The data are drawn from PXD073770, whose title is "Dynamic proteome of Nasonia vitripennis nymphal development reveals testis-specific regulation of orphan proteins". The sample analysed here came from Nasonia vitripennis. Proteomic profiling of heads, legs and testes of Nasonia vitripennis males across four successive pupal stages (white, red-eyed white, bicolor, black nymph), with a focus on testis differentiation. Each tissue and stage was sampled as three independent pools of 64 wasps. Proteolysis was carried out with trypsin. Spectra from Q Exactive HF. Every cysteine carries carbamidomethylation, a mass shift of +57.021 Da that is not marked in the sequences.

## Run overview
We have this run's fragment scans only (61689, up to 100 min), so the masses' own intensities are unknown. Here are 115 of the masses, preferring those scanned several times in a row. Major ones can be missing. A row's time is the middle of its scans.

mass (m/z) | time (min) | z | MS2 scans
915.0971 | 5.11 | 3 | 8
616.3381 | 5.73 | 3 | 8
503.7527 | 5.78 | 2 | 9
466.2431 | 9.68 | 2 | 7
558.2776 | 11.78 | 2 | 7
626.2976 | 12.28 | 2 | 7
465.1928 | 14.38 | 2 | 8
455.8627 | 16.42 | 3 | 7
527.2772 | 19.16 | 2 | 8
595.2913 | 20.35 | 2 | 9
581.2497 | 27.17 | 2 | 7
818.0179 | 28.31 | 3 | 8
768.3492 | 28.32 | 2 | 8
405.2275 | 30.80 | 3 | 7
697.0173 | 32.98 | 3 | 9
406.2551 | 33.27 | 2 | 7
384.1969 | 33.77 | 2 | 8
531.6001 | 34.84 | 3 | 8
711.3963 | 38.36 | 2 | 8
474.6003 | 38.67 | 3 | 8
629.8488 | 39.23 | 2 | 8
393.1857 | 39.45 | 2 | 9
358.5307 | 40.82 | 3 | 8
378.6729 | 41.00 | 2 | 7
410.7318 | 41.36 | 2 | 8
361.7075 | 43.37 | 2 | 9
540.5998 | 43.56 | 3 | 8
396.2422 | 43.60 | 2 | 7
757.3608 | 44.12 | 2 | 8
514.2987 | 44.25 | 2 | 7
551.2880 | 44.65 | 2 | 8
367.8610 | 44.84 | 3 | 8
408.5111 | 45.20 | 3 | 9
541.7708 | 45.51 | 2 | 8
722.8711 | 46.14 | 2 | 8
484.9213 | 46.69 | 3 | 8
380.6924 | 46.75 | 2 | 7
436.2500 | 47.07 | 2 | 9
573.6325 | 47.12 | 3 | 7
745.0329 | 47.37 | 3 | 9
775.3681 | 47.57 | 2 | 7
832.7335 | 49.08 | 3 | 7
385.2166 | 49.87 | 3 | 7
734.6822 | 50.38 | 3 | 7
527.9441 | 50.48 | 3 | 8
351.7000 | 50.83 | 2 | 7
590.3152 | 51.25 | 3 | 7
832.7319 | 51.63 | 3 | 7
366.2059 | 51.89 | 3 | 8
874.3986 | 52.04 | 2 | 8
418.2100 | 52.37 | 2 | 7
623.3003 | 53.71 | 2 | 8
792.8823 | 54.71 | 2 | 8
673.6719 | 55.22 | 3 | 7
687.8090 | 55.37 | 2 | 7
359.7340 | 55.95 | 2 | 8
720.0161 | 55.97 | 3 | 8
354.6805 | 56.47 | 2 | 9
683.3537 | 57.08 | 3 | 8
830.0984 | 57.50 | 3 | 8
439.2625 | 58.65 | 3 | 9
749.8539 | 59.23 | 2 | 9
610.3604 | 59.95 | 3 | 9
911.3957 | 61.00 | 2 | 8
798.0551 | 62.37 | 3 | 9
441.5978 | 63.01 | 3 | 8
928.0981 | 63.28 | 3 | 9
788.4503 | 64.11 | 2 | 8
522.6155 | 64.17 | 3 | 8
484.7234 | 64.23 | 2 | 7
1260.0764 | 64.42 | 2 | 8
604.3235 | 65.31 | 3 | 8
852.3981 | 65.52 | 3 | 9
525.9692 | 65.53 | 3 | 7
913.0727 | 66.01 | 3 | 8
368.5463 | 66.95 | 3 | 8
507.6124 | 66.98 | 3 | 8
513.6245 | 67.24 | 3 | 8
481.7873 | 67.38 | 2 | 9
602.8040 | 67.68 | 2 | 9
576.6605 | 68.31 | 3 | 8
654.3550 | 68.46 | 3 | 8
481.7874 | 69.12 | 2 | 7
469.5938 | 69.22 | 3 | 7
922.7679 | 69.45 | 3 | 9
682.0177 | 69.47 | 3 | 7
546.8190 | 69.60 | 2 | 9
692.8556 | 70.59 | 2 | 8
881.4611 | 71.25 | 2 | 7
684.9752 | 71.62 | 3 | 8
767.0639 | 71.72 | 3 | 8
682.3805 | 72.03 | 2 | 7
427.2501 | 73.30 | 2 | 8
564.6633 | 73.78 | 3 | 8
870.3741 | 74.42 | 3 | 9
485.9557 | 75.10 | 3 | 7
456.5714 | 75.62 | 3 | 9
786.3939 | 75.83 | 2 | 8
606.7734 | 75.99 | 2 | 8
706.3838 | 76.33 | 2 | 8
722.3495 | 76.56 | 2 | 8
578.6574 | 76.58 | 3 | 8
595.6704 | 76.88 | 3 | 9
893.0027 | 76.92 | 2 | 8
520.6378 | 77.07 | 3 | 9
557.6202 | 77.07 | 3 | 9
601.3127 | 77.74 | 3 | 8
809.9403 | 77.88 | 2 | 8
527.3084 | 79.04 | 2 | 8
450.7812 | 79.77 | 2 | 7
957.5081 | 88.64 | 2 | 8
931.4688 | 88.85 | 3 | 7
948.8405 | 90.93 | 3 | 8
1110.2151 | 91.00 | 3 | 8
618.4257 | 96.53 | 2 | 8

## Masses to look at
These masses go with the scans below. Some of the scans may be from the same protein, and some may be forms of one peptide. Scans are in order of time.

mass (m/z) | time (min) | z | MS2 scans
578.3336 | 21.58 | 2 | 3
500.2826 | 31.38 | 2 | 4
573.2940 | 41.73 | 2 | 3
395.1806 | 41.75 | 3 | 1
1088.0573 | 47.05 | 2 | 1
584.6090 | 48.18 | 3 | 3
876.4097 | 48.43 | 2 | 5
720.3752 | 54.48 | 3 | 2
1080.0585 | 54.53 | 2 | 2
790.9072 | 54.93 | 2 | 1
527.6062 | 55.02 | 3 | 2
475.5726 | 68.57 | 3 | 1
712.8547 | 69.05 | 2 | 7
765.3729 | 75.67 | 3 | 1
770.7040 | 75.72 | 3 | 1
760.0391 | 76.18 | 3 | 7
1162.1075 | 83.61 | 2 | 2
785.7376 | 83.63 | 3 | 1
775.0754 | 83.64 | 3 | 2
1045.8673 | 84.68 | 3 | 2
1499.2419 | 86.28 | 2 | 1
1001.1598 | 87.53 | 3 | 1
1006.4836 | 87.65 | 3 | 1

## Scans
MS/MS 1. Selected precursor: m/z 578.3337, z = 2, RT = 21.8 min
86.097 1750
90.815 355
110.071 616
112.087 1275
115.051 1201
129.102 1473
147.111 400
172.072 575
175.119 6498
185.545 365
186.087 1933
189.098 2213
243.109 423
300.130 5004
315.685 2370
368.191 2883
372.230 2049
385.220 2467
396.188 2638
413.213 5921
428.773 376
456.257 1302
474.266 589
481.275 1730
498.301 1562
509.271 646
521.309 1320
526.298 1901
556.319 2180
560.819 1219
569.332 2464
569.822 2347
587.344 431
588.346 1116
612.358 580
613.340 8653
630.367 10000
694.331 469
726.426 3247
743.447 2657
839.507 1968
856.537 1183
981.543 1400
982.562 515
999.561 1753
Peak annotations: 86.097: imm L/I, 112.087: imm R-NH3, 115.051: b2, 172.072: b3, 175.119: y1, 186.087: internal GQ, 243.109: internal GGQ, 300.130: b4, 315.685: y5^2+, 372.230: y6^2+, 385.220: a5, 396.188: b5-NH3, 413.213: b5, 428.773: y7^2+, 456.257: internal PTTR, 498.301: a6, 509.271: b6-NH3, 521.309: y9^2+, 526.298: b6, 569.332: prec-H2O^2+, 569.822: prec-NH3^2+, 612.358: y5-H2O, 613.340: y5-NH3, 630.367: y5, 726.426: y6-NH3, 743.447: y6, 839.507: y7-NH3, 856.537: y7, 981.543: b10
Top hit: GGGQIIPTTRR, probability 99%
From: Tr-type G domain-containing protein (A0A7M7G7I0)

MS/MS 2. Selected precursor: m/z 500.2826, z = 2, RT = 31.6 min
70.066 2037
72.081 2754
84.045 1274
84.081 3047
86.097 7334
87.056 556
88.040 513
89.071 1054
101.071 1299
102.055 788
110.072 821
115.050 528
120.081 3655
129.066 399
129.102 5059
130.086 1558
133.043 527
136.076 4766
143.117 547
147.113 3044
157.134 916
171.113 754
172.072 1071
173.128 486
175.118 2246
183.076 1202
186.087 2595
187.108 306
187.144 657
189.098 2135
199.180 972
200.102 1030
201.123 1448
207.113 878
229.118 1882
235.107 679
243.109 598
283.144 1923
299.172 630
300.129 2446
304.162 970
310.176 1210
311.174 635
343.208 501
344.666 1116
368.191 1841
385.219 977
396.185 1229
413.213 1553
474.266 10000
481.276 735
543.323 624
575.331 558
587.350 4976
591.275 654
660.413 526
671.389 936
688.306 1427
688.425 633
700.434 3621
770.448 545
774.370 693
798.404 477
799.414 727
Against scan 1, the neutral mass is about 156.10 Da lighter. The peaks in common include scan 1's b2, b3, b4, b5 and y1. Moved by the same mass: scan 1's y5 to 474.266 (y4 here), y6 to 587.350 (y5 here), y7 to 700.434 (y6 here).
Peak annotations: 70.066: imm P, 84.045: imm Q-NH3, 86.097: imm L/I, 87.056: a2, 101.071: imm Q, 115.050: b2, 172.072: b3, 175.118: y1, 243.109: internal GGQ, 299.172: internal GQI, 300.129: b4, 385.219: a5, 396.185: b5-NH3, 413.213: b5, 474.266: y4, 587.350: y5, 700.434: y6
Top hit: GGGQIIPTTR, probability 99%
From: Tr-type G domain-containing protein (A0A7M7G7I0)

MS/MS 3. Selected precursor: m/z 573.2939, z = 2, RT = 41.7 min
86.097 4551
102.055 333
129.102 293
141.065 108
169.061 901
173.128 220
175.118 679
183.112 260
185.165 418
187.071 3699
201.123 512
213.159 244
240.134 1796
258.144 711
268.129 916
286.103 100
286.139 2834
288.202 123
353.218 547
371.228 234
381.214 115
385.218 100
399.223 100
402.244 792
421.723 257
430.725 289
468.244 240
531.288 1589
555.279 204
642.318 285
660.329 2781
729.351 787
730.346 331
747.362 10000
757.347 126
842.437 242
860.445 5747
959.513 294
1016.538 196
Peak annotations: 86.097: imm L/I, 102.055: a1, 169.061: b2-H2O, 173.128: internal LS-CO, 175.118: y1, 183.112: internal LS-H2O, 185.165: internal VL-CO, 187.071: b2, 201.123: internal LS, 213.159: internal VL, 258.144: a3, 268.129: b3-H2O, 286.139: b3, 288.202: y2, 371.228: a4, 381.214: b4-H2O, 385.218: y3-NH3, 399.223: b4, 402.244: y3, 421.723: y7-H2O^2+, 430.725: y7^2+, 468.244: b5-H2O, 531.288: y4, 642.318: y5-H2O, 660.329: y5, 729.351: y6-H2O, 747.362: y6, 842.437: y7-H2O, 860.445: y7, 959.513: y8, 1016.538: y9
Top hit: EGVLSEENLR, probability 99%
From: Tr-type G domain-containing protein (A0A7M7G7I0)

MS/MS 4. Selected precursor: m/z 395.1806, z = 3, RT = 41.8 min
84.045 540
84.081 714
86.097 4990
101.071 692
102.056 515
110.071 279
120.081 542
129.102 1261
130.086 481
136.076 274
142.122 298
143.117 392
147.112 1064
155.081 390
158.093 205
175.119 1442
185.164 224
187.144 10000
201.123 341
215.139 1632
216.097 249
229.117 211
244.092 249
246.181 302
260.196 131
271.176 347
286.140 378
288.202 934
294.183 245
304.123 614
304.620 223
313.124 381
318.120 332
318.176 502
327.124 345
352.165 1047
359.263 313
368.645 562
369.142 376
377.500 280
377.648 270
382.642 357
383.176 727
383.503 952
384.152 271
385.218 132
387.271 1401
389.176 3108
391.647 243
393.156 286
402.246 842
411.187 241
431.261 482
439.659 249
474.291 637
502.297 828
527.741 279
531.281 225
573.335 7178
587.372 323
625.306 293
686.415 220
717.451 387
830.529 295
Against scan 3, this peptide measures about 37.95 Da heavier. Recurring here: that scan's b3, y1, y2, y3 and y4.
Peak annotations: 84.045: imm E-H2O, 86.097: imm L/I, 102.056: a1, 158.093: y1-NH3, 175.119: y1, 271.176: y2-NH3, 286.140: b3, 288.202: y2, 352.165: y9^3+, 384.152: y6-H2O^2+, 385.218: y3-NH3, 389.176: prec-H2O^3+, 393.156: y6^2+, 402.246: y3, 527.741: y9^2+, 531.281: y4
Top hit: EGVLSEENLR with a calcium ion in place of two protons (+37.947 Da); the site is not settled, probability 75%
From: Tr-type G domain-containing protein (A0A7M7G7I0), if the peptide is right

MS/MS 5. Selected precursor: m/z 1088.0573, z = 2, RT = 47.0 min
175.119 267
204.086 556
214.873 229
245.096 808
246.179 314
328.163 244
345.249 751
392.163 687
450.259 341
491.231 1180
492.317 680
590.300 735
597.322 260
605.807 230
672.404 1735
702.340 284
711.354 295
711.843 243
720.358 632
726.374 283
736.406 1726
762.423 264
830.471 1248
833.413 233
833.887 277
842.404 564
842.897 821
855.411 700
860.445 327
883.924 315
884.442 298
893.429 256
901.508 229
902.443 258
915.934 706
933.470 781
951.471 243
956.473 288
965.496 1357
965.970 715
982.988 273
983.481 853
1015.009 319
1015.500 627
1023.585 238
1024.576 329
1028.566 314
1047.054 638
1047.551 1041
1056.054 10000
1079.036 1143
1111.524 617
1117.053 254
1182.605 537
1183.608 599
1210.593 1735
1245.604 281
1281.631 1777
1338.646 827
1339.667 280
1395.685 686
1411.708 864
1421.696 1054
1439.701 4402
Peak annotations: 245.096: internal PM[Oxidation], 246.179: y2, 345.249: y3, 392.163: internal PM[Oxidation]F, 450.259: b4, 491.231: internal PM[Oxidation]FV, 492.317: y4, 590.300: internal PM[Oxidation]FVV, 597.322: b5, 605.807: b10^2+, 672.404: y6-CH4SO, 711.354: b13-H2O^2+, 711.843: b13-NH3^2+, 720.358: b13^2+, 726.374: b6, 736.406: y6, 830.471: y8-CH4SO, 833.887: b15-NH3^2+, 842.404: b15^2+, 855.411: b7, 901.508: y9-CH4SO, 915.934: b16^2+, 956.473: b17-H2O^2+, 965.496: y9, 983.481: b8, 1015.009: b18^2+, 1047.551: y10-NH3, 1056.054: prec-CH4SO^2+, 1079.036: prec-H2O^2+, 1111.524: b9, 1182.605: a10, 1183.608: a10 iso1, 1210.593: b10, 1281.631: b11, 1338.646: b12, 1411.708: a13, 1421.696: b13-H2O, 1439.701: b13
Top hit: RGHVFEEQQVAGTPM[Oxidation]FVVK, probability 99%
From: Tr-type G domain-containing protein (A0A7M7G7I0)

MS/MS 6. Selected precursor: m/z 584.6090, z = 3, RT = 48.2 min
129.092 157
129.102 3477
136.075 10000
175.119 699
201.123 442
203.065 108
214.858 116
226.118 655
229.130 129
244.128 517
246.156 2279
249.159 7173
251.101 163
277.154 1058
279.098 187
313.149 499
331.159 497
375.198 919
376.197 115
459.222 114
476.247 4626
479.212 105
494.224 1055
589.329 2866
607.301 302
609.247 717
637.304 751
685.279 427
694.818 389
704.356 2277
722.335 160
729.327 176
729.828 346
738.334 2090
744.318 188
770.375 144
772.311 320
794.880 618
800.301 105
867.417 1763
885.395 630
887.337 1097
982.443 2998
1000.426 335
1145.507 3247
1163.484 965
Peak annotations: 136.075: imm Y, 175.119: y1, 201.123: internal LS, 203.065: internal SD, 229.130: y2-NH3, 244.128: internal DK, 246.156: y2, 249.159: a2, 251.101: internal YD-CO, 277.154: b2, 279.098: internal YD, 313.149: internal SDK-H2O, 331.159: internal SDK, 375.198: y3, 459.222: y4-NH3, 476.247: y4, 479.212: b4, 494.224: internal SDKY, 589.329: y5, 607.301: b5, 637.304: y10^2+, 694.818: y11^2+, 704.356: y6, 729.327: y12-H2O^2+, 729.828: y12-NH3^2+, 738.334: y12^2+, 770.375: b6, 794.880: y13^2+, 867.417: y7, 885.395: b7, 982.443: y8, 1145.507: y9, 1163.484: b9
Top hit: YLSDKYDYDITEAR, probability 99%
From: Tr-type G domain-containing protein (A0A7M7G7I0)

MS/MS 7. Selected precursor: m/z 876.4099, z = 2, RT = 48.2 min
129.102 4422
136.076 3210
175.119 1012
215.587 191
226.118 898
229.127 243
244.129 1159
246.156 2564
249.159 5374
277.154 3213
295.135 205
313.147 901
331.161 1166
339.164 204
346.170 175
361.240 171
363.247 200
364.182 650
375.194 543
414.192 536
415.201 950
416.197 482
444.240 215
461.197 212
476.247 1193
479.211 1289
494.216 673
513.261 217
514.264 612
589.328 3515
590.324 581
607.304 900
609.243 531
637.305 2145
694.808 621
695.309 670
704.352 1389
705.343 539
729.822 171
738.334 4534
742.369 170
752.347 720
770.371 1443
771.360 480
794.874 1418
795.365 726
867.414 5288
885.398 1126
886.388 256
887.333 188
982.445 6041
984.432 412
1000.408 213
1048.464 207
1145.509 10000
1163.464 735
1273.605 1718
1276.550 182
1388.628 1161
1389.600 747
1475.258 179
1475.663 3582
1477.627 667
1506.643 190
The same neutral mass as scan 6, in a different charge state and at about the same time. Recurring here: that scan's y6, y7, y8, y9, y10^2+, y11^2+, y12^2+ and y13^2+.
Peak annotations: 136.076: imm Y, 175.119: y1, 229.127: y2-NH3, 244.129: internal DK, 246.156: y2, 249.159: a2, 277.154: b2, 313.147: internal SDK-H2O, 331.161: internal SDK, 346.170: b3-H2O, 364.182: b3, 375.194: y3, 461.197: b4-H2O, 476.247: y4, 479.211: b4, 589.328: y5, 607.304: b5, 637.305: y10^2+, 694.808: y11^2+, 695.309: y11^2+ iso1, 704.352: y6, 729.822: y12-NH3^2+, 738.334: y12^2+, 752.347: b6-H2O, 770.371: b6, 794.874: y13^2+, 867.414: y7, 885.398: b7, 982.445: y8, 1048.464: b8, 1145.509: y9, 1273.605: y10, 1276.550: b10, 1388.628: y11, 1475.663: y12, 1506.643: b12
Top hit: YLSDKYDYDITEAR, probability 99%
From: Tr-type G domain-containing protein (A0A7M7G7I0)

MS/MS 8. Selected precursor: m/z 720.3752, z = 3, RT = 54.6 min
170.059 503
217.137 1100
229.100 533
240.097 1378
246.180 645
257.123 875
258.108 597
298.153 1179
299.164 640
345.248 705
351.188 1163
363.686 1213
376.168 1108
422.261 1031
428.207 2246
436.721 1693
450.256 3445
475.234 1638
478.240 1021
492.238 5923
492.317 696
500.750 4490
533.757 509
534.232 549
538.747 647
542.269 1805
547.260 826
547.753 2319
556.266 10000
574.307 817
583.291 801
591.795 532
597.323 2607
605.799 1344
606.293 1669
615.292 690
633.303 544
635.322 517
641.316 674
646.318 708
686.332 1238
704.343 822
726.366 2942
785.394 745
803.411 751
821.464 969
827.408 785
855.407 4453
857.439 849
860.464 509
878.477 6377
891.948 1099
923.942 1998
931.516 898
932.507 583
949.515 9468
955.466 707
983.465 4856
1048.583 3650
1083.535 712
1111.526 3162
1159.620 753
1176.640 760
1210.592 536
Compared with scan 5, this peptide measures about 16.00 Da lighter. Recurring here: that scan's b7, b8, b9, b10, b10^2+, y2, y3 and y4. Shifted by that mass: that scan's y9 to 949.515.
Peak annotations: 229.100: internal PM, 240.097: internal EQ-H2O, 246.180: y2, 257.123: internal QQ, 258.108: internal EQ, 299.164: b5^2+, 345.248: y3, 351.188: b3, 363.686: b6^2+, 376.168: internal PMF, 422.261: a4, 428.207: b7^2+, 450.256: b4, 475.234: internal PMFV, 492.238: b8^2+, 492.317: y4, 547.260: b9-H2O^2+, 547.753: b9-NH3^2+, 556.266: b9^2+, 574.307: internal PMFVV, 597.323: b5, 605.799: b10^2+, 641.316: b11^2+, 726.366: b6, 821.464: y7, 827.408: a7, 855.407: b7, 860.464: y8-H2O, 878.477: y8, 949.515: y9, 955.466: a8, 983.465: b8, 1048.583: y10, 1083.535: a9, 1111.526: b9, 1159.620: y11-NH3, 1176.640: y11, 1210.592: b10
Top hit: RGHVFEEQQVAGTPMFVVK, probability 99%
From: Tr-type G domain-containing protein (A0A7M7G7I0)

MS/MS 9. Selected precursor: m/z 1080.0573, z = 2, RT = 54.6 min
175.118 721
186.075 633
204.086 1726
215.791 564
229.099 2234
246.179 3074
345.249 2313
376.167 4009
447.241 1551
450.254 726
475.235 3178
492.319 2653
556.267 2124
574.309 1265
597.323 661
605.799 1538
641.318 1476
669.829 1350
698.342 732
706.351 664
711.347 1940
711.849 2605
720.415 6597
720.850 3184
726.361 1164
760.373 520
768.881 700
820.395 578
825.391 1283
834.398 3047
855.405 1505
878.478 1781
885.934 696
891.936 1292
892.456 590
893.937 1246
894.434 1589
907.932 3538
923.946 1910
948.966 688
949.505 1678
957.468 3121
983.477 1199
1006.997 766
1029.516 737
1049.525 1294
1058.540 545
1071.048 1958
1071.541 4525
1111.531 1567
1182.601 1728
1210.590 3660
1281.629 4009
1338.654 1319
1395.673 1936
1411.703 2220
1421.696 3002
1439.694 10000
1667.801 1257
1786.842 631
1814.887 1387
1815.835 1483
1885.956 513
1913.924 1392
Same neutral mass as scan 8, at another charge and at about the same time. Shared peaks include that scan's b10, b10^2+, b11^2+, y2, y3, y4, y8 and y9.
Peak annotations: 229.099: internal PM, 246.179: y2, 345.249: y3, 376.167: internal PMF, 450.254: b4, 475.235: internal PMFV, 492.319: y4, 556.267: b9^2+, 597.323: b5, 605.799: b10^2+, 641.318: b11^2+, 669.829: b12^2+, 711.347: b13-H2O^2+, 711.849: b13-NH3^2+, 720.415: y6, 726.361: b6, 760.373: b14-NH3^2+, 768.881: b14^2+, 825.391: b15-H2O^2+, 834.398: b15^2+, 855.405: b7, 878.478: y8, 907.932: b16^2+, 948.966: b17-NH3^2+, 949.505: y9, 957.468: b17^2+, 983.477: b8, 1006.997: b18^2+, 1071.048: prec-H2O^2+, 1071.541: prec-NH3^2+, 1111.531: b9, 1182.601: a10, 1210.590: b10, 1281.629: b11, 1338.654: b12, 1411.703: a13, 1421.696: b13-H2O, 1439.694: b13, 1667.801: b15, 1913.924: b17
Top hit: RGHVFEEQQVAGTPMFVVK, probability 99%
From: Tr-type G domain-containing protein (A0A7M7G7I0)

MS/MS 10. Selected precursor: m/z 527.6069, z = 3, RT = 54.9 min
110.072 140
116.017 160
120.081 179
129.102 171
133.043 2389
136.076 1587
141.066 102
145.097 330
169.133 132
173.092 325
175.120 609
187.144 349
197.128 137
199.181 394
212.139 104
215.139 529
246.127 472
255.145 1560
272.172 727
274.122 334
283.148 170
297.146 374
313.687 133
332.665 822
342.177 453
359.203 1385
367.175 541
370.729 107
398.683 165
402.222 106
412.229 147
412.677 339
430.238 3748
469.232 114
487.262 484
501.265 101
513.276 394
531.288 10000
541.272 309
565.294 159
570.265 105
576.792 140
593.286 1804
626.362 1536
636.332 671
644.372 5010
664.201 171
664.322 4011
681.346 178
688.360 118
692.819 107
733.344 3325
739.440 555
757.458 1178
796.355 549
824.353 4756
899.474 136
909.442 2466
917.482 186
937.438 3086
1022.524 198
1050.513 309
Peak annotations: 133.043: imm C(cam), 136.076: imm Y, 145.097: internal TA-CO, 173.092: internal TA, 175.120: y1, 187.144: internal LT-CO, 197.128: internal LT-H2O, 215.139: internal LT, 246.127: internal CL-CO, 255.145: y2-NH3, 272.172: y2, 274.122: internal CL, 297.146: b4^2+, 313.687: y6-H2O^2+, 332.665: b5^2+, 342.177: y3-NH3, 359.203: y3, 412.229: y4-H2O, 412.677: b6^2+, 430.238: y4, 513.276: y5-H2O, 531.288: y5, 565.294: a4, 593.286: b4, 626.362: y6-H2O, 636.332: a5, 644.372: y6, 664.322: b5, 739.440: y7-H2O, 757.458: y7, 796.355: a6, 824.353: b6, 899.474: y8-H2O, 909.442: a7, 917.482: y8, 937.438: b7, 1022.524: a8, 1050.513: b8
Top hit: RCLYACLLTASPR, probability 99%
From: Tr-type G domain-containing protein (A0A7M7G7I0)

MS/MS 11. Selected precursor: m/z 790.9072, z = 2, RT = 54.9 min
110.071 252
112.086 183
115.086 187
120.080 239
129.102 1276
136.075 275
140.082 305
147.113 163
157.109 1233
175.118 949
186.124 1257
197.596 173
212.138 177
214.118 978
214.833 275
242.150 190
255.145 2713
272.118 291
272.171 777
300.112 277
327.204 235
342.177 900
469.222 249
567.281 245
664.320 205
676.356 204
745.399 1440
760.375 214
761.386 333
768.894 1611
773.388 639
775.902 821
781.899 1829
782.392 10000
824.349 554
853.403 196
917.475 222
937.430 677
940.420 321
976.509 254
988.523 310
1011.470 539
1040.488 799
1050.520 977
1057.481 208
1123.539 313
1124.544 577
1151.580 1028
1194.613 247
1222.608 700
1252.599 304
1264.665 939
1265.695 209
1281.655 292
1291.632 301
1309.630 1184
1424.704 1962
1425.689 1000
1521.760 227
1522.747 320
Same neutral mass as scan 10, in a different charge state and at about the same time. The peaks in common include scan 10's b5, b6, b7, b8, y1, y2 and y8.
Peak annotations: 112.086: imm R-NH3, 136.075: imm Y, 157.109: y1-H2O, 175.118: y1, 255.145: y2-NH3, 272.171: y2, 300.112: b2-NH3, 342.177: y3-NH3, 469.222: b7^2+, 567.281: b9-H2O^2+, 664.320: b5, 781.899: prec-H2O^2+, 782.392: prec-NH3^2+, 824.349: b6, 917.475: y8, 937.430: b7, 988.523: y9, 1050.520: b8, 1151.580: b9, 1194.613: a10, 1222.608: b10, 1264.665: y11, 1291.632: b11-H2O, 1309.630: b11, 1424.704: y12
Top hit: RCLYACLLTASPR, probability 99%
From: Tr-type G domain-containing protein (A0A7M7G7I0)

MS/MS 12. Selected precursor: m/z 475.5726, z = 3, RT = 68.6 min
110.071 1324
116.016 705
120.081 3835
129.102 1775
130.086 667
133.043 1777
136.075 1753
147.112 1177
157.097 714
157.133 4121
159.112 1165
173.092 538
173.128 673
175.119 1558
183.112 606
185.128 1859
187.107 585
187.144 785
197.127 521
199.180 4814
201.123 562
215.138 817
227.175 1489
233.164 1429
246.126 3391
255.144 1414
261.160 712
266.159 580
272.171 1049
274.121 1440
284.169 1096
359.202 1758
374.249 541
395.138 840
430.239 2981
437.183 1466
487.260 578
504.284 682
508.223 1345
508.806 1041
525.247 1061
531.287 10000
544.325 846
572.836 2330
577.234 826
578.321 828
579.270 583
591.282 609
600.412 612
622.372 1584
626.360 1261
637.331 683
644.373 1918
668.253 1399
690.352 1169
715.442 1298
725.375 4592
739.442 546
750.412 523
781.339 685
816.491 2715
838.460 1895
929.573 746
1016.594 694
Compared with scan 10, this peptide measures about 156.10 Da lighter. Recurring here: that scan's y1, y2, y3, y4, y5 and y6. Moved by the same mass: scan 10's b4 to 437.183 (b3 here), b5 to 508.223 (b4 here), b6 to 668.253 (b5 here), b7 to 781.339 (b6 here).
Peak annotations: 133.043: a1, 136.075: imm Y, 175.119: y1, 246.126: a2, 255.144: y2-NH3, 272.171: y2, 274.121: b2, 359.202: y3, 395.138: internal YAC, 430.239: y4, 437.183: b3, 508.223: b4, 531.287: y5, 626.360: y6-H2O, 644.373: y6, 668.253: b5, 739.442: y7-H2O, 781.339: b6
Top hit: CLYACLLTASPR, probability 99%
From: Tr-type G domain-containing protein (A0A7M7G7I0)

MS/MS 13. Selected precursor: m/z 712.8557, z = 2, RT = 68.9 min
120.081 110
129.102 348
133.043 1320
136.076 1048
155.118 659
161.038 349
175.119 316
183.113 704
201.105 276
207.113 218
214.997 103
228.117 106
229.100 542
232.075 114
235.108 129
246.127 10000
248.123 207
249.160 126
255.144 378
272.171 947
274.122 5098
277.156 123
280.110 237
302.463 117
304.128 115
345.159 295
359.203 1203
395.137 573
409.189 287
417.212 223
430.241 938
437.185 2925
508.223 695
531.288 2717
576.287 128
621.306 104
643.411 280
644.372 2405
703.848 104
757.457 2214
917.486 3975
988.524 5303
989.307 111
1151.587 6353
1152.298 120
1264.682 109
Same neutral mass as scan 12, at another charge and at about the same time. The peaks in common include that scan's b3, b4, y1, y2, y3, y4, y5 and y6.
Peak annotations: 133.043: a1, 136.076: imm Y, 175.119: y1, 207.113: internal YA-CO, 232.075: internal AC, 235.108: internal YA, 246.127: a2, 249.160: internal LY-CO, 255.144: y2-NH3, 272.171: y2, 274.122: b2, 277.156: internal LY, 345.159: internal ACL, 359.203: y3, 395.137: internal YAC, 409.189: a3, 430.241: y4, 437.185: b3, 508.223: b4, 531.288: y5, 644.372: y6, 703.848: prec-H2O^2+, 757.457: y7, 917.486: y8, 988.524: y9, 1151.587: y10, 1264.682: y11
Top hit: CLYACLLTASPR, probability 99%
From: Tr-type G domain-containing protein (A0A7M7G7I0)

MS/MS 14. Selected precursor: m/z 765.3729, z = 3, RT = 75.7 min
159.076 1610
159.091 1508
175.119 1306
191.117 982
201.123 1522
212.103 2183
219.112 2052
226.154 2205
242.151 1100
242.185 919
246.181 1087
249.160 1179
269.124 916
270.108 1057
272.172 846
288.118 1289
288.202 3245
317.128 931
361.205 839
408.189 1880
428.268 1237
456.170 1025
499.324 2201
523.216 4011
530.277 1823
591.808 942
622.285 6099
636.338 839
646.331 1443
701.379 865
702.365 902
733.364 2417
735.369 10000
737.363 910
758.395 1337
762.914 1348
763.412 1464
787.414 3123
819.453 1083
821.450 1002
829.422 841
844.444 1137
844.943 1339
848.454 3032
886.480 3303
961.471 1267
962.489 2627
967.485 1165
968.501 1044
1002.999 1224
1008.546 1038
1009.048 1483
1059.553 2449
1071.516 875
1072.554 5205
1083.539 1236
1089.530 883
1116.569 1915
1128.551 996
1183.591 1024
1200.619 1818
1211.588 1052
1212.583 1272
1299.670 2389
Peak annotations: -
Top hit: no reliable match

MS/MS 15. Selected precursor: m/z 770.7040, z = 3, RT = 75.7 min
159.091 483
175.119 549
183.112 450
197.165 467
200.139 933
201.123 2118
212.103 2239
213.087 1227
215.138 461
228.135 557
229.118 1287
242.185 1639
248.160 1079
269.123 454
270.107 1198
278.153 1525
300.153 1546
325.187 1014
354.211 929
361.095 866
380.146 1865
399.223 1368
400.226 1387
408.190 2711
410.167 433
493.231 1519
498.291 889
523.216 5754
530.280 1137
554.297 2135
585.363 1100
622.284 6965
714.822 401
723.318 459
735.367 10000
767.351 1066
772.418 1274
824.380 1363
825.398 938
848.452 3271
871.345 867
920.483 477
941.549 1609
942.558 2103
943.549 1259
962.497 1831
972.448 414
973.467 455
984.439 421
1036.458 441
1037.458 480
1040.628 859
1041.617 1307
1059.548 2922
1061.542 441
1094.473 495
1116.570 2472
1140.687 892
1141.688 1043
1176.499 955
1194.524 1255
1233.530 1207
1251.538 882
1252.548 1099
Peak annotations: 159.091: imm W, 200.139: internal NI-CO, 212.103: internal PN, 213.087: internal PD, 228.135: internal NI, 242.185: b2, 248.160: y2, 269.123: internal GPN, 270.107: internal GPD, 325.187: internal PNI, 408.190: y3, 523.216: y4, 530.280: y9^2+, 622.284: y5, 723.318: b13-NH3^2+, 735.367: y6, 767.351: b5, 824.380: b6, 848.452: y7, 962.497: y8, 1036.458: b8, 1037.458: b8 iso1, 1059.548: y9, 1116.570: y10, 1176.499: b10-H2O, 1194.524: b10, 1233.530: b11-H2O, 1251.538: b11, 1252.548: b11 iso1
Top hit: KIW[Dioxidation]CFGPDGTGPNILVDCTK, probability 85%
From: Tr-type G domain-containing protein (A0A7M7G7I0)

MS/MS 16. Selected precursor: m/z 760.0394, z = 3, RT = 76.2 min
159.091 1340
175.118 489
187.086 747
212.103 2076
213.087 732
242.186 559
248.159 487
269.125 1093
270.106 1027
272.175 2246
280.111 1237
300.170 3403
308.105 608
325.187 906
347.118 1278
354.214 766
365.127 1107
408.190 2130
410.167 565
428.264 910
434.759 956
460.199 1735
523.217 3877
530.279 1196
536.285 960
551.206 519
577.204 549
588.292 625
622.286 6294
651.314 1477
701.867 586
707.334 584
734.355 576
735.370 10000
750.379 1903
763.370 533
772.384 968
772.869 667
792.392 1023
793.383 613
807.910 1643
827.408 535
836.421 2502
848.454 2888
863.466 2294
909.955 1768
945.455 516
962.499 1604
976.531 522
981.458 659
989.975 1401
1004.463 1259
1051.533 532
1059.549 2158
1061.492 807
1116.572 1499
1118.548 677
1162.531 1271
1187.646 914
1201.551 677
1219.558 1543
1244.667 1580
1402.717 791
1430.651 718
Against scan 15, the neutral mass is about 31.99 Da lighter. Recurring here: that scan's y3, y4, y5, y7, y8, y9, y9^2+ and y10. Shifted by that mass: scan 15's b5 to 735.370, b6 to 792.392, b8 to 1004.463, b10 to 1162.531, b11 to 1219.558.
Peak annotations: 159.091: imm W, 212.103: internal PN, 213.087: internal PD, 242.186: b2, 248.159: y2, 269.125: internal GPN, 270.106: internal GPD, 272.175: internal IW-CO, 280.111: internal CF-CO, 300.170: internal IW, 308.105: internal CF, 325.187: internal PNI, 347.118: internal WC, 365.127: internal CFG, 408.190: y3, 428.264: b3, 460.199: internal IWC, 523.217: y4, 530.279: y9^2+, 551.206: internal WCFG, 588.292: b4, 622.286: y5, 735.370: b5, 763.370: b14-H2O^2+, 792.392: b6, 848.454: y7, 962.499: y8, 1004.463: b8, 1059.549: y9, 1061.492: b9, 1116.572: y10, 1162.531: b10, 1201.551: b11-H2O, 1219.558: b11, 1430.651: b13
Top hit: KIWCFGPDGTGPNILVDCTK, probability 99%
From: Tr-type G domain-containing protein (A0A7M7G7I0)

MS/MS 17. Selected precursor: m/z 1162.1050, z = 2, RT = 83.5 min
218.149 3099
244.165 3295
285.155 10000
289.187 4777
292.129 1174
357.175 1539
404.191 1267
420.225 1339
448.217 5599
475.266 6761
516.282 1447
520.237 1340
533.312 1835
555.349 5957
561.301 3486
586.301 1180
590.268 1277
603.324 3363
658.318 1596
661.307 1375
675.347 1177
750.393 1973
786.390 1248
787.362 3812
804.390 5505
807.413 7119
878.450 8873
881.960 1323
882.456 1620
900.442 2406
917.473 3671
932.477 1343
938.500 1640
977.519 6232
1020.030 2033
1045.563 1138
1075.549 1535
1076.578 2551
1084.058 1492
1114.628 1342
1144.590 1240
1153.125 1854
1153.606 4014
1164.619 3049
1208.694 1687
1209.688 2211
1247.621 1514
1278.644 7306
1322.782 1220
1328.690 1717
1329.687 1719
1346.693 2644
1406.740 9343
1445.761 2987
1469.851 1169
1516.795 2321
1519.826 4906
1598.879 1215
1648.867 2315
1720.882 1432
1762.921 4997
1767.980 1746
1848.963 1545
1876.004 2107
Peak annotations: 218.149: y2, 285.155: b3, 289.187: y3, 292.129: internal QY, 357.175: internal LNE, 404.191: internal AGFQ, 420.225: a4, 448.217: b4, 475.266: y4, 520.237: internal YLNE, 561.301: b5, 586.301: y5-NH3, 603.324: y5, 658.318: b6-NH3, 675.347: b6, 750.393: y6, 787.362: b7-NH3, 804.390: b7, 807.413: y7, 878.450: y8, 881.960: y16^2+, 882.456: y16^2+ iso1, 900.442: b8-NH3, 917.473: b8, 938.500: y17^2+, 977.519: y9, 1020.030: y18^2+, 1045.563: b9, 1075.549: y19-NH3^2+, 1076.578: y10, 1084.058: y19^2+, 1247.621: b11, 1278.644: y12, 1328.690: b12-H2O, 1329.687: b12-H2O iso1, 1346.693: b12, 1406.740: y13, 1445.761: b13, 1516.795: b14, 1519.826: y14, 1648.867: y15, 1720.882: b16, 1762.921: y16, 1876.004: y17
Top hit: GVQYLNEIKDSVVAGFQWAAK, probability 99%
From: Tr-type G domain-containing protein (A0A7M7G7I0)

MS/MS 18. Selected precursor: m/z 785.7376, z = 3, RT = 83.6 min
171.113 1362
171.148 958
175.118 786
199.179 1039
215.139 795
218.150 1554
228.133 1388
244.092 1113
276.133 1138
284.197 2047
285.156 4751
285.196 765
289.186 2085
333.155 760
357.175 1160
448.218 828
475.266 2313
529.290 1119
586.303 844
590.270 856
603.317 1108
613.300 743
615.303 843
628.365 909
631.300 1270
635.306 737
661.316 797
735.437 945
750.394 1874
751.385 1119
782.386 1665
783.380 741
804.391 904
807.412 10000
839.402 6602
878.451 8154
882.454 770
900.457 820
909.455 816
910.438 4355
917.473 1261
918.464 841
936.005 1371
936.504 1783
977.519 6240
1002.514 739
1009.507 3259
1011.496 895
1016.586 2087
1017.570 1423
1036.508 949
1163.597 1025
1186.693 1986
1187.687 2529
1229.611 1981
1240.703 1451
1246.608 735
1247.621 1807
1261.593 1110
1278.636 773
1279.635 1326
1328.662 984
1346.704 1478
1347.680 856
Peak annotations: -
Top hit: unassigned

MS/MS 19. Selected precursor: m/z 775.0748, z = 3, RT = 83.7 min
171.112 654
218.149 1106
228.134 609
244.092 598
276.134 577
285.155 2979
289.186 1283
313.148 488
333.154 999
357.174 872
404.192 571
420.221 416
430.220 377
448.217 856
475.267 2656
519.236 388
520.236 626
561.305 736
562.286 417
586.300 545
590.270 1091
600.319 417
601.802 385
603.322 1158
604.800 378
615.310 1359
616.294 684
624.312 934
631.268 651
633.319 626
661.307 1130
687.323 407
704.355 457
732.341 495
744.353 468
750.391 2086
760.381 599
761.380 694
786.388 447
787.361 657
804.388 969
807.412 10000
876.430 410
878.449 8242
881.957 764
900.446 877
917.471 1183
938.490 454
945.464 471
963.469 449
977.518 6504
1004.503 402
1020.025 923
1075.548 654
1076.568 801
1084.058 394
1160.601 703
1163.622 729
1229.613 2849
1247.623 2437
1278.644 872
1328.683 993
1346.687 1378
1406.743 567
The same neutral mass as scan 17, in a different charge state and at about the same time. Recurring here: scan 17's y8, y9, y12, y13, y16^2+, y17^2+, y18^2+ and y19^2+.
Peak annotations: 171.112: internal VA, 218.149: y2, 228.134: internal VQ, 244.092: internal NE, 276.134: internal FQ, 285.155: b3, 289.186: y3, 333.154: internal GFQ, 357.174: internal LNE, 404.192: internal AGFQ, 420.221: a4, 448.217: b4, 475.267: y4, 519.236: internal GFQW, 520.236: internal YLNE, 561.305: b5, 586.300: y5-NH3, 603.322: y5, 615.310: b11-H2O^2+, 624.312: b11^2+, 750.391: y6, 787.361: b7-NH3, 804.388: b7, 807.412: y7, 878.449: y8, 881.957: y16^2+, 900.446: b8-NH3, 917.471: b8, 938.490: y17^2+, 977.518: y9, 1020.025: y18^2+, 1075.548: y19-NH3^2+, 1084.058: y19^2+, 1160.601: b10, 1163.622: y11, 1229.613: b11-H2O, 1247.623: b11, 1278.644: y12, 1328.683: b12-H2O, 1346.687: b12, 1406.743: y13
Top hit: GVQYLNEIKDSVVAGFQWAAK, probability 99%
From: Tr-type G domain-containing protein (A0A7M7G7I0)

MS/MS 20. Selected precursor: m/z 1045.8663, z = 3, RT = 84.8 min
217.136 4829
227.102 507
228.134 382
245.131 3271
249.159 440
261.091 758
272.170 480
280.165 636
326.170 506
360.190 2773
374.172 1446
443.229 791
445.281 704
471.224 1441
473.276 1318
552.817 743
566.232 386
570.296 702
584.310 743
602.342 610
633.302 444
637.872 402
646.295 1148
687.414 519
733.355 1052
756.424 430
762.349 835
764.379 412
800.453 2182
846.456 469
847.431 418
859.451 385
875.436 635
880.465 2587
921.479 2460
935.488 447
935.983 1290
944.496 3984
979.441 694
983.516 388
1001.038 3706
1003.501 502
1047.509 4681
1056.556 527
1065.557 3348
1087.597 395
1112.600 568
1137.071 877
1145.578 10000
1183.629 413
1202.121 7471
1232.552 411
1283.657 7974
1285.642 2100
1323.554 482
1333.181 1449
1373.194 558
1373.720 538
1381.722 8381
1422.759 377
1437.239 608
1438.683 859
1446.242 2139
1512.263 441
Peak annotations: 217.136: a2, 227.102: internal EP, 228.134: internal LN, 245.131: b2, 261.091: internal ME, 326.170: internal EPV, 360.190: internal PVY, 374.172: b3, 443.229: a4, 471.224: b4, 473.276: internal PVYL, 552.817: y10^2+, 566.232: internal YLCE, 570.296: b5, 602.342: y11^2+, 633.302: internal PVYLC, 637.872: y12^2+, 687.414: y13^2+, 733.355: b6, 762.349: internal PVYLCE, 800.453: y15^2+, 846.456: b7, 880.465: y16^2+, 921.479: y24^3+, 935.488: y17-H2O^2+, 935.983: y17-NH3^2+, 944.496: y17^2+, 1001.038: y18^2+, 1056.556: y19-H2O^2+, 1065.557: y19^2+, 1087.597: y10-NH3, 1137.071: y20-NH3^2+, 1145.578: y20^2+, 1202.121: y21^2+, 1283.657: y22^2+, 1333.181: y23^2+, 1373.194: y24-NH3^2+, 1381.722: y24^2+, 1437.239: y25-H2O^2+, 1446.242: y25^2+
Top hit: LMEPVYLCEIQCPEVAVGGIYGVLNRR, probability 99%
From: Tr-type G domain-containing protein (A0A7M7G7I0)

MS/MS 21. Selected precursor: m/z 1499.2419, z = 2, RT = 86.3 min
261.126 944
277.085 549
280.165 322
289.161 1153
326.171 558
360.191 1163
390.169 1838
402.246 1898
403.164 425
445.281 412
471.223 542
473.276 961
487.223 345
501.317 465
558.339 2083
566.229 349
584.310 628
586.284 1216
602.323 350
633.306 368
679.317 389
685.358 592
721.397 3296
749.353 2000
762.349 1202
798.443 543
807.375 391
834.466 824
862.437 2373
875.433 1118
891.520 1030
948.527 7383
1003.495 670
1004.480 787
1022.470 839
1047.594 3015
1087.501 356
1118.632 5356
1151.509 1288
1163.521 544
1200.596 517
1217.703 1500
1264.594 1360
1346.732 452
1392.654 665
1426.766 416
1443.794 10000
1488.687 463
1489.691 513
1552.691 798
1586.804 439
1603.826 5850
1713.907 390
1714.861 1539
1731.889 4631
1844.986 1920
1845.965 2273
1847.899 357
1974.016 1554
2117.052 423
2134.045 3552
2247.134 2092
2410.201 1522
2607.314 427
Peak annotations: 261.126: b2, 277.085: internal M[Oxidation]E, 289.161: y2, 326.171: b3-CH4SO, 360.191: internal PVY, 390.169: b3, 402.246: y3, 403.164: internal LCE, 473.276: internal PVYL, 487.223: b4, 501.317: y4, 558.339: y5, 566.229: internal YLCE, 586.284: b5, 633.306: internal PVYLC, 685.358: b6-CH4SO, 721.397: y6, 749.353: b6, 762.349: internal PVYLCE, 798.443: b7-CH4SO, 862.437: b7, 948.527: y9, 1022.470: b8, 1047.594: y10, 1118.632: y11, 1151.509: b9, 1200.596: b10-CH4SO, 1217.703: y12, 1264.594: b10, 1346.732: y13, 1392.654: b11, 1426.766: y14-NH3, 1443.794: y14, 1488.687: b12-CH4SO, 1489.691: b12-CH4SO iso1, 1552.691: b12, 1586.804: y15-NH3, 1603.826: y15, 1714.861: y16-NH3, 1731.889: y16, 1844.986: y17, 1974.016: y18, 2134.045: y19, 2247.134: y20, 2410.201: y21
Top hit: LM[Oxidation]EPVYLCEIQCPEVAVGGIYGVLNR at M+2, probability 99%
From: Tr-type G domain-containing protein (A0A7M7G7I0)

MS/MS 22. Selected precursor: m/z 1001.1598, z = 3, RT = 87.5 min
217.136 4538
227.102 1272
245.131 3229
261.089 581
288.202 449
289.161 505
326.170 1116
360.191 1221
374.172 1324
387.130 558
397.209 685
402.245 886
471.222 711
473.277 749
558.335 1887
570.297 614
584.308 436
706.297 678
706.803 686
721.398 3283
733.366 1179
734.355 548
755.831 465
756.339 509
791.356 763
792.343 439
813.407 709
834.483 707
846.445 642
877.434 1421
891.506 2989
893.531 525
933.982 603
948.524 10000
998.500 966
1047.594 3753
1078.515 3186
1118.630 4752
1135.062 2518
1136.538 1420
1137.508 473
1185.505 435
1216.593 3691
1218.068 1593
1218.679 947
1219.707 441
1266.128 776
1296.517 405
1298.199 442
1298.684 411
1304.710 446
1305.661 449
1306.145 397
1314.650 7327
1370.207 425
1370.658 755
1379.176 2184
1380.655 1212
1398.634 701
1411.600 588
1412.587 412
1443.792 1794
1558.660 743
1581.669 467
Peak annotations: -
Top hit: no confident match

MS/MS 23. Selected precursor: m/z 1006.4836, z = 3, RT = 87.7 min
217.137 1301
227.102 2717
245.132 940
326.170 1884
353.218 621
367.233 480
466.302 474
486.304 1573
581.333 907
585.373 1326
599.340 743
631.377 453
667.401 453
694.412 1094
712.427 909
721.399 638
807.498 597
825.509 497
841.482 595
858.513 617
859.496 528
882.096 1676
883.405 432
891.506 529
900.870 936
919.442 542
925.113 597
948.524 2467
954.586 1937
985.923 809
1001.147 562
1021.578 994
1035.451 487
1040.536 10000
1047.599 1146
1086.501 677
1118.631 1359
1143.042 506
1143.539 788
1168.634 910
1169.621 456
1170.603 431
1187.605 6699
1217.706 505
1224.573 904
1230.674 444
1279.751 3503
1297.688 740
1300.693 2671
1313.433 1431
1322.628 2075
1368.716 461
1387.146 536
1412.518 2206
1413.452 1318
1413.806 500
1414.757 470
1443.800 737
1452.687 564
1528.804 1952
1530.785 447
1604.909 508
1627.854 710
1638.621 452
Against scan 20, the neutral mass is about 118.15 Da lighter. The peaks in common include that scan's b2. Moved by the same mass, divided by the ion's charge: scan 20's y20^2+ to 1086.501 (y19^2+ here), y21^2+ to 1143.042 (y20^2+ here), y22^2+ to 1224.573 (y21^2+ here), y24^2+ to 1322.628 (y23^2+ here), y24^3+ to 882.096 (y23^3+ here).
Peak annotations: 217.137: a2, 245.132: b2, 721.399: y6, 882.096: y23^3+, 891.506: y8, 925.113: y24^3+, 948.524: y9, 1047.599: y10, 1086.501: y19^2+, 1118.631: y11, 1143.042: y20^2+, 1143.539: y20^2+ iso1, 1217.706: y12, 1224.573: y21^2+, 1322.628: y23^2+, 1387.146: y24^2+, 1443.800: y14, 1452.687: y25^2+
Top hit: LMEPVYLCEIQCPEVAVGGIYGVLNR and a potassium ion in place of a proton (+37.956 Da), position not fixed by the fragments, probability 90%
From: Tr-type G domain-containing protein (A0A7M7G7I0)

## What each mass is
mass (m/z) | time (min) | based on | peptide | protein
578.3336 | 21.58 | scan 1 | GGGQIIPTTRR | Tr-type G domain-containing protein (A0A7M7G7I0)
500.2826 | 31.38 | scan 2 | GGGQIIPTTR | Tr-type G domain-containing protein (A0A7M7G7I0)
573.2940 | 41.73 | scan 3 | EGVLSEENLR | Tr-type G domain-containing protein (A0A7M7G7I0)
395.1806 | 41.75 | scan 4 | EGVLSEENLR with a calcium ion in place of two protons (+37.947 Da); the site is not settled (uncertain) | Tr-type G domain-containing protein (A0A7M7G7I0), if the peptide is right
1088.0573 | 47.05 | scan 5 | RGHVFEEQQVAGTPM[Oxidation]FVVK | Tr-type G domain-containing protein (A0A7M7G7I0)
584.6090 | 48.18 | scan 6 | YLSDKYDYDITEAR | Tr-type G domain-containing protein (A0A7M7G7I0)
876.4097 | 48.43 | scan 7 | YLSDKYDYDITEAR | Tr-type G domain-containing protein (A0A7M7G7I0)
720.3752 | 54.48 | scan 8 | RGHVFEEQQVAGTPMFVVK | Tr-type G domain-containing protein (A0A7M7G7I0)
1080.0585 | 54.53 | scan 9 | RGHVFEEQQVAGTPMFVVK | Tr-type G domain-containing protein (A0A7M7G7I0)
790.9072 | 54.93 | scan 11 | RCLYACLLTASPR | Tr-type G domain-containing protein (A0A7M7G7I0)
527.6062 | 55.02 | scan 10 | RCLYACLLTASPR | Tr-type G domain-containing protein (A0A7M7G7I0)
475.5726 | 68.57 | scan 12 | CLYACLLTASPR | Tr-type G domain-containing protein (A0A7M7G7I0)
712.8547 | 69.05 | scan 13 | CLYACLLTASPR | Tr-type G domain-containing protein (A0A7M7G7I0)
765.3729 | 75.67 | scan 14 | unlabelled | -
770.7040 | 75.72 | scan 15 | KIW[Dioxidation]CFGPDGTGPNILVDCTK | Tr-type G domain-containing protein (A0A7M7G7I0)
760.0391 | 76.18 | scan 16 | KIWCFGPDGTGPNILVDCTK | Tr-type G domain-containing protein (A0A7M7G7I0)
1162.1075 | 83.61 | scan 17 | GVQYLNEIKDSVVAGFQWAAK | Tr-type G domain-containing protein (A0A7M7G7I0)
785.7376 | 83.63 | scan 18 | unlabelled | -
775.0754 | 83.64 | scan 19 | GVQYLNEIKDSVVAGFQWAAK | Tr-type G domain-containing protein (A0A7M7G7I0)
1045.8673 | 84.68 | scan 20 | LMEPVYLCEIQCPEVAVGGIYGVLNRR | Tr-type G domain-containing protein (A0A7M7G7I0)
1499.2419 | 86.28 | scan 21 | LM[Oxidation]EPVYLCEIQCPEVAVGGIYGVLNR at M+2 | Tr-type G domain-containing protein (A0A7M7G7I0)
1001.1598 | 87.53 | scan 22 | unlabelled | -
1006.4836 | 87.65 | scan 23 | LMEPVYLCEIQCPEVAVGGIYGVLNR and a potassium ion in place of a proton (+37.956 Da), position not fixed by the fragments | Tr-type G domain-containing protein (A0A7M7G7I0)

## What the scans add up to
- Scans 1, 2, 3, 5, 6, 7, 8, 9, 10, 11, 12, 13, 15, 16, 17, 19, 20, 21 and 23: 11 peptides of Tr-type G domain-containing protein (A0A7M7G7I0). These scans cover residues 620-684 and 703-771 of its 844 residues. Scan 4 may belong here too.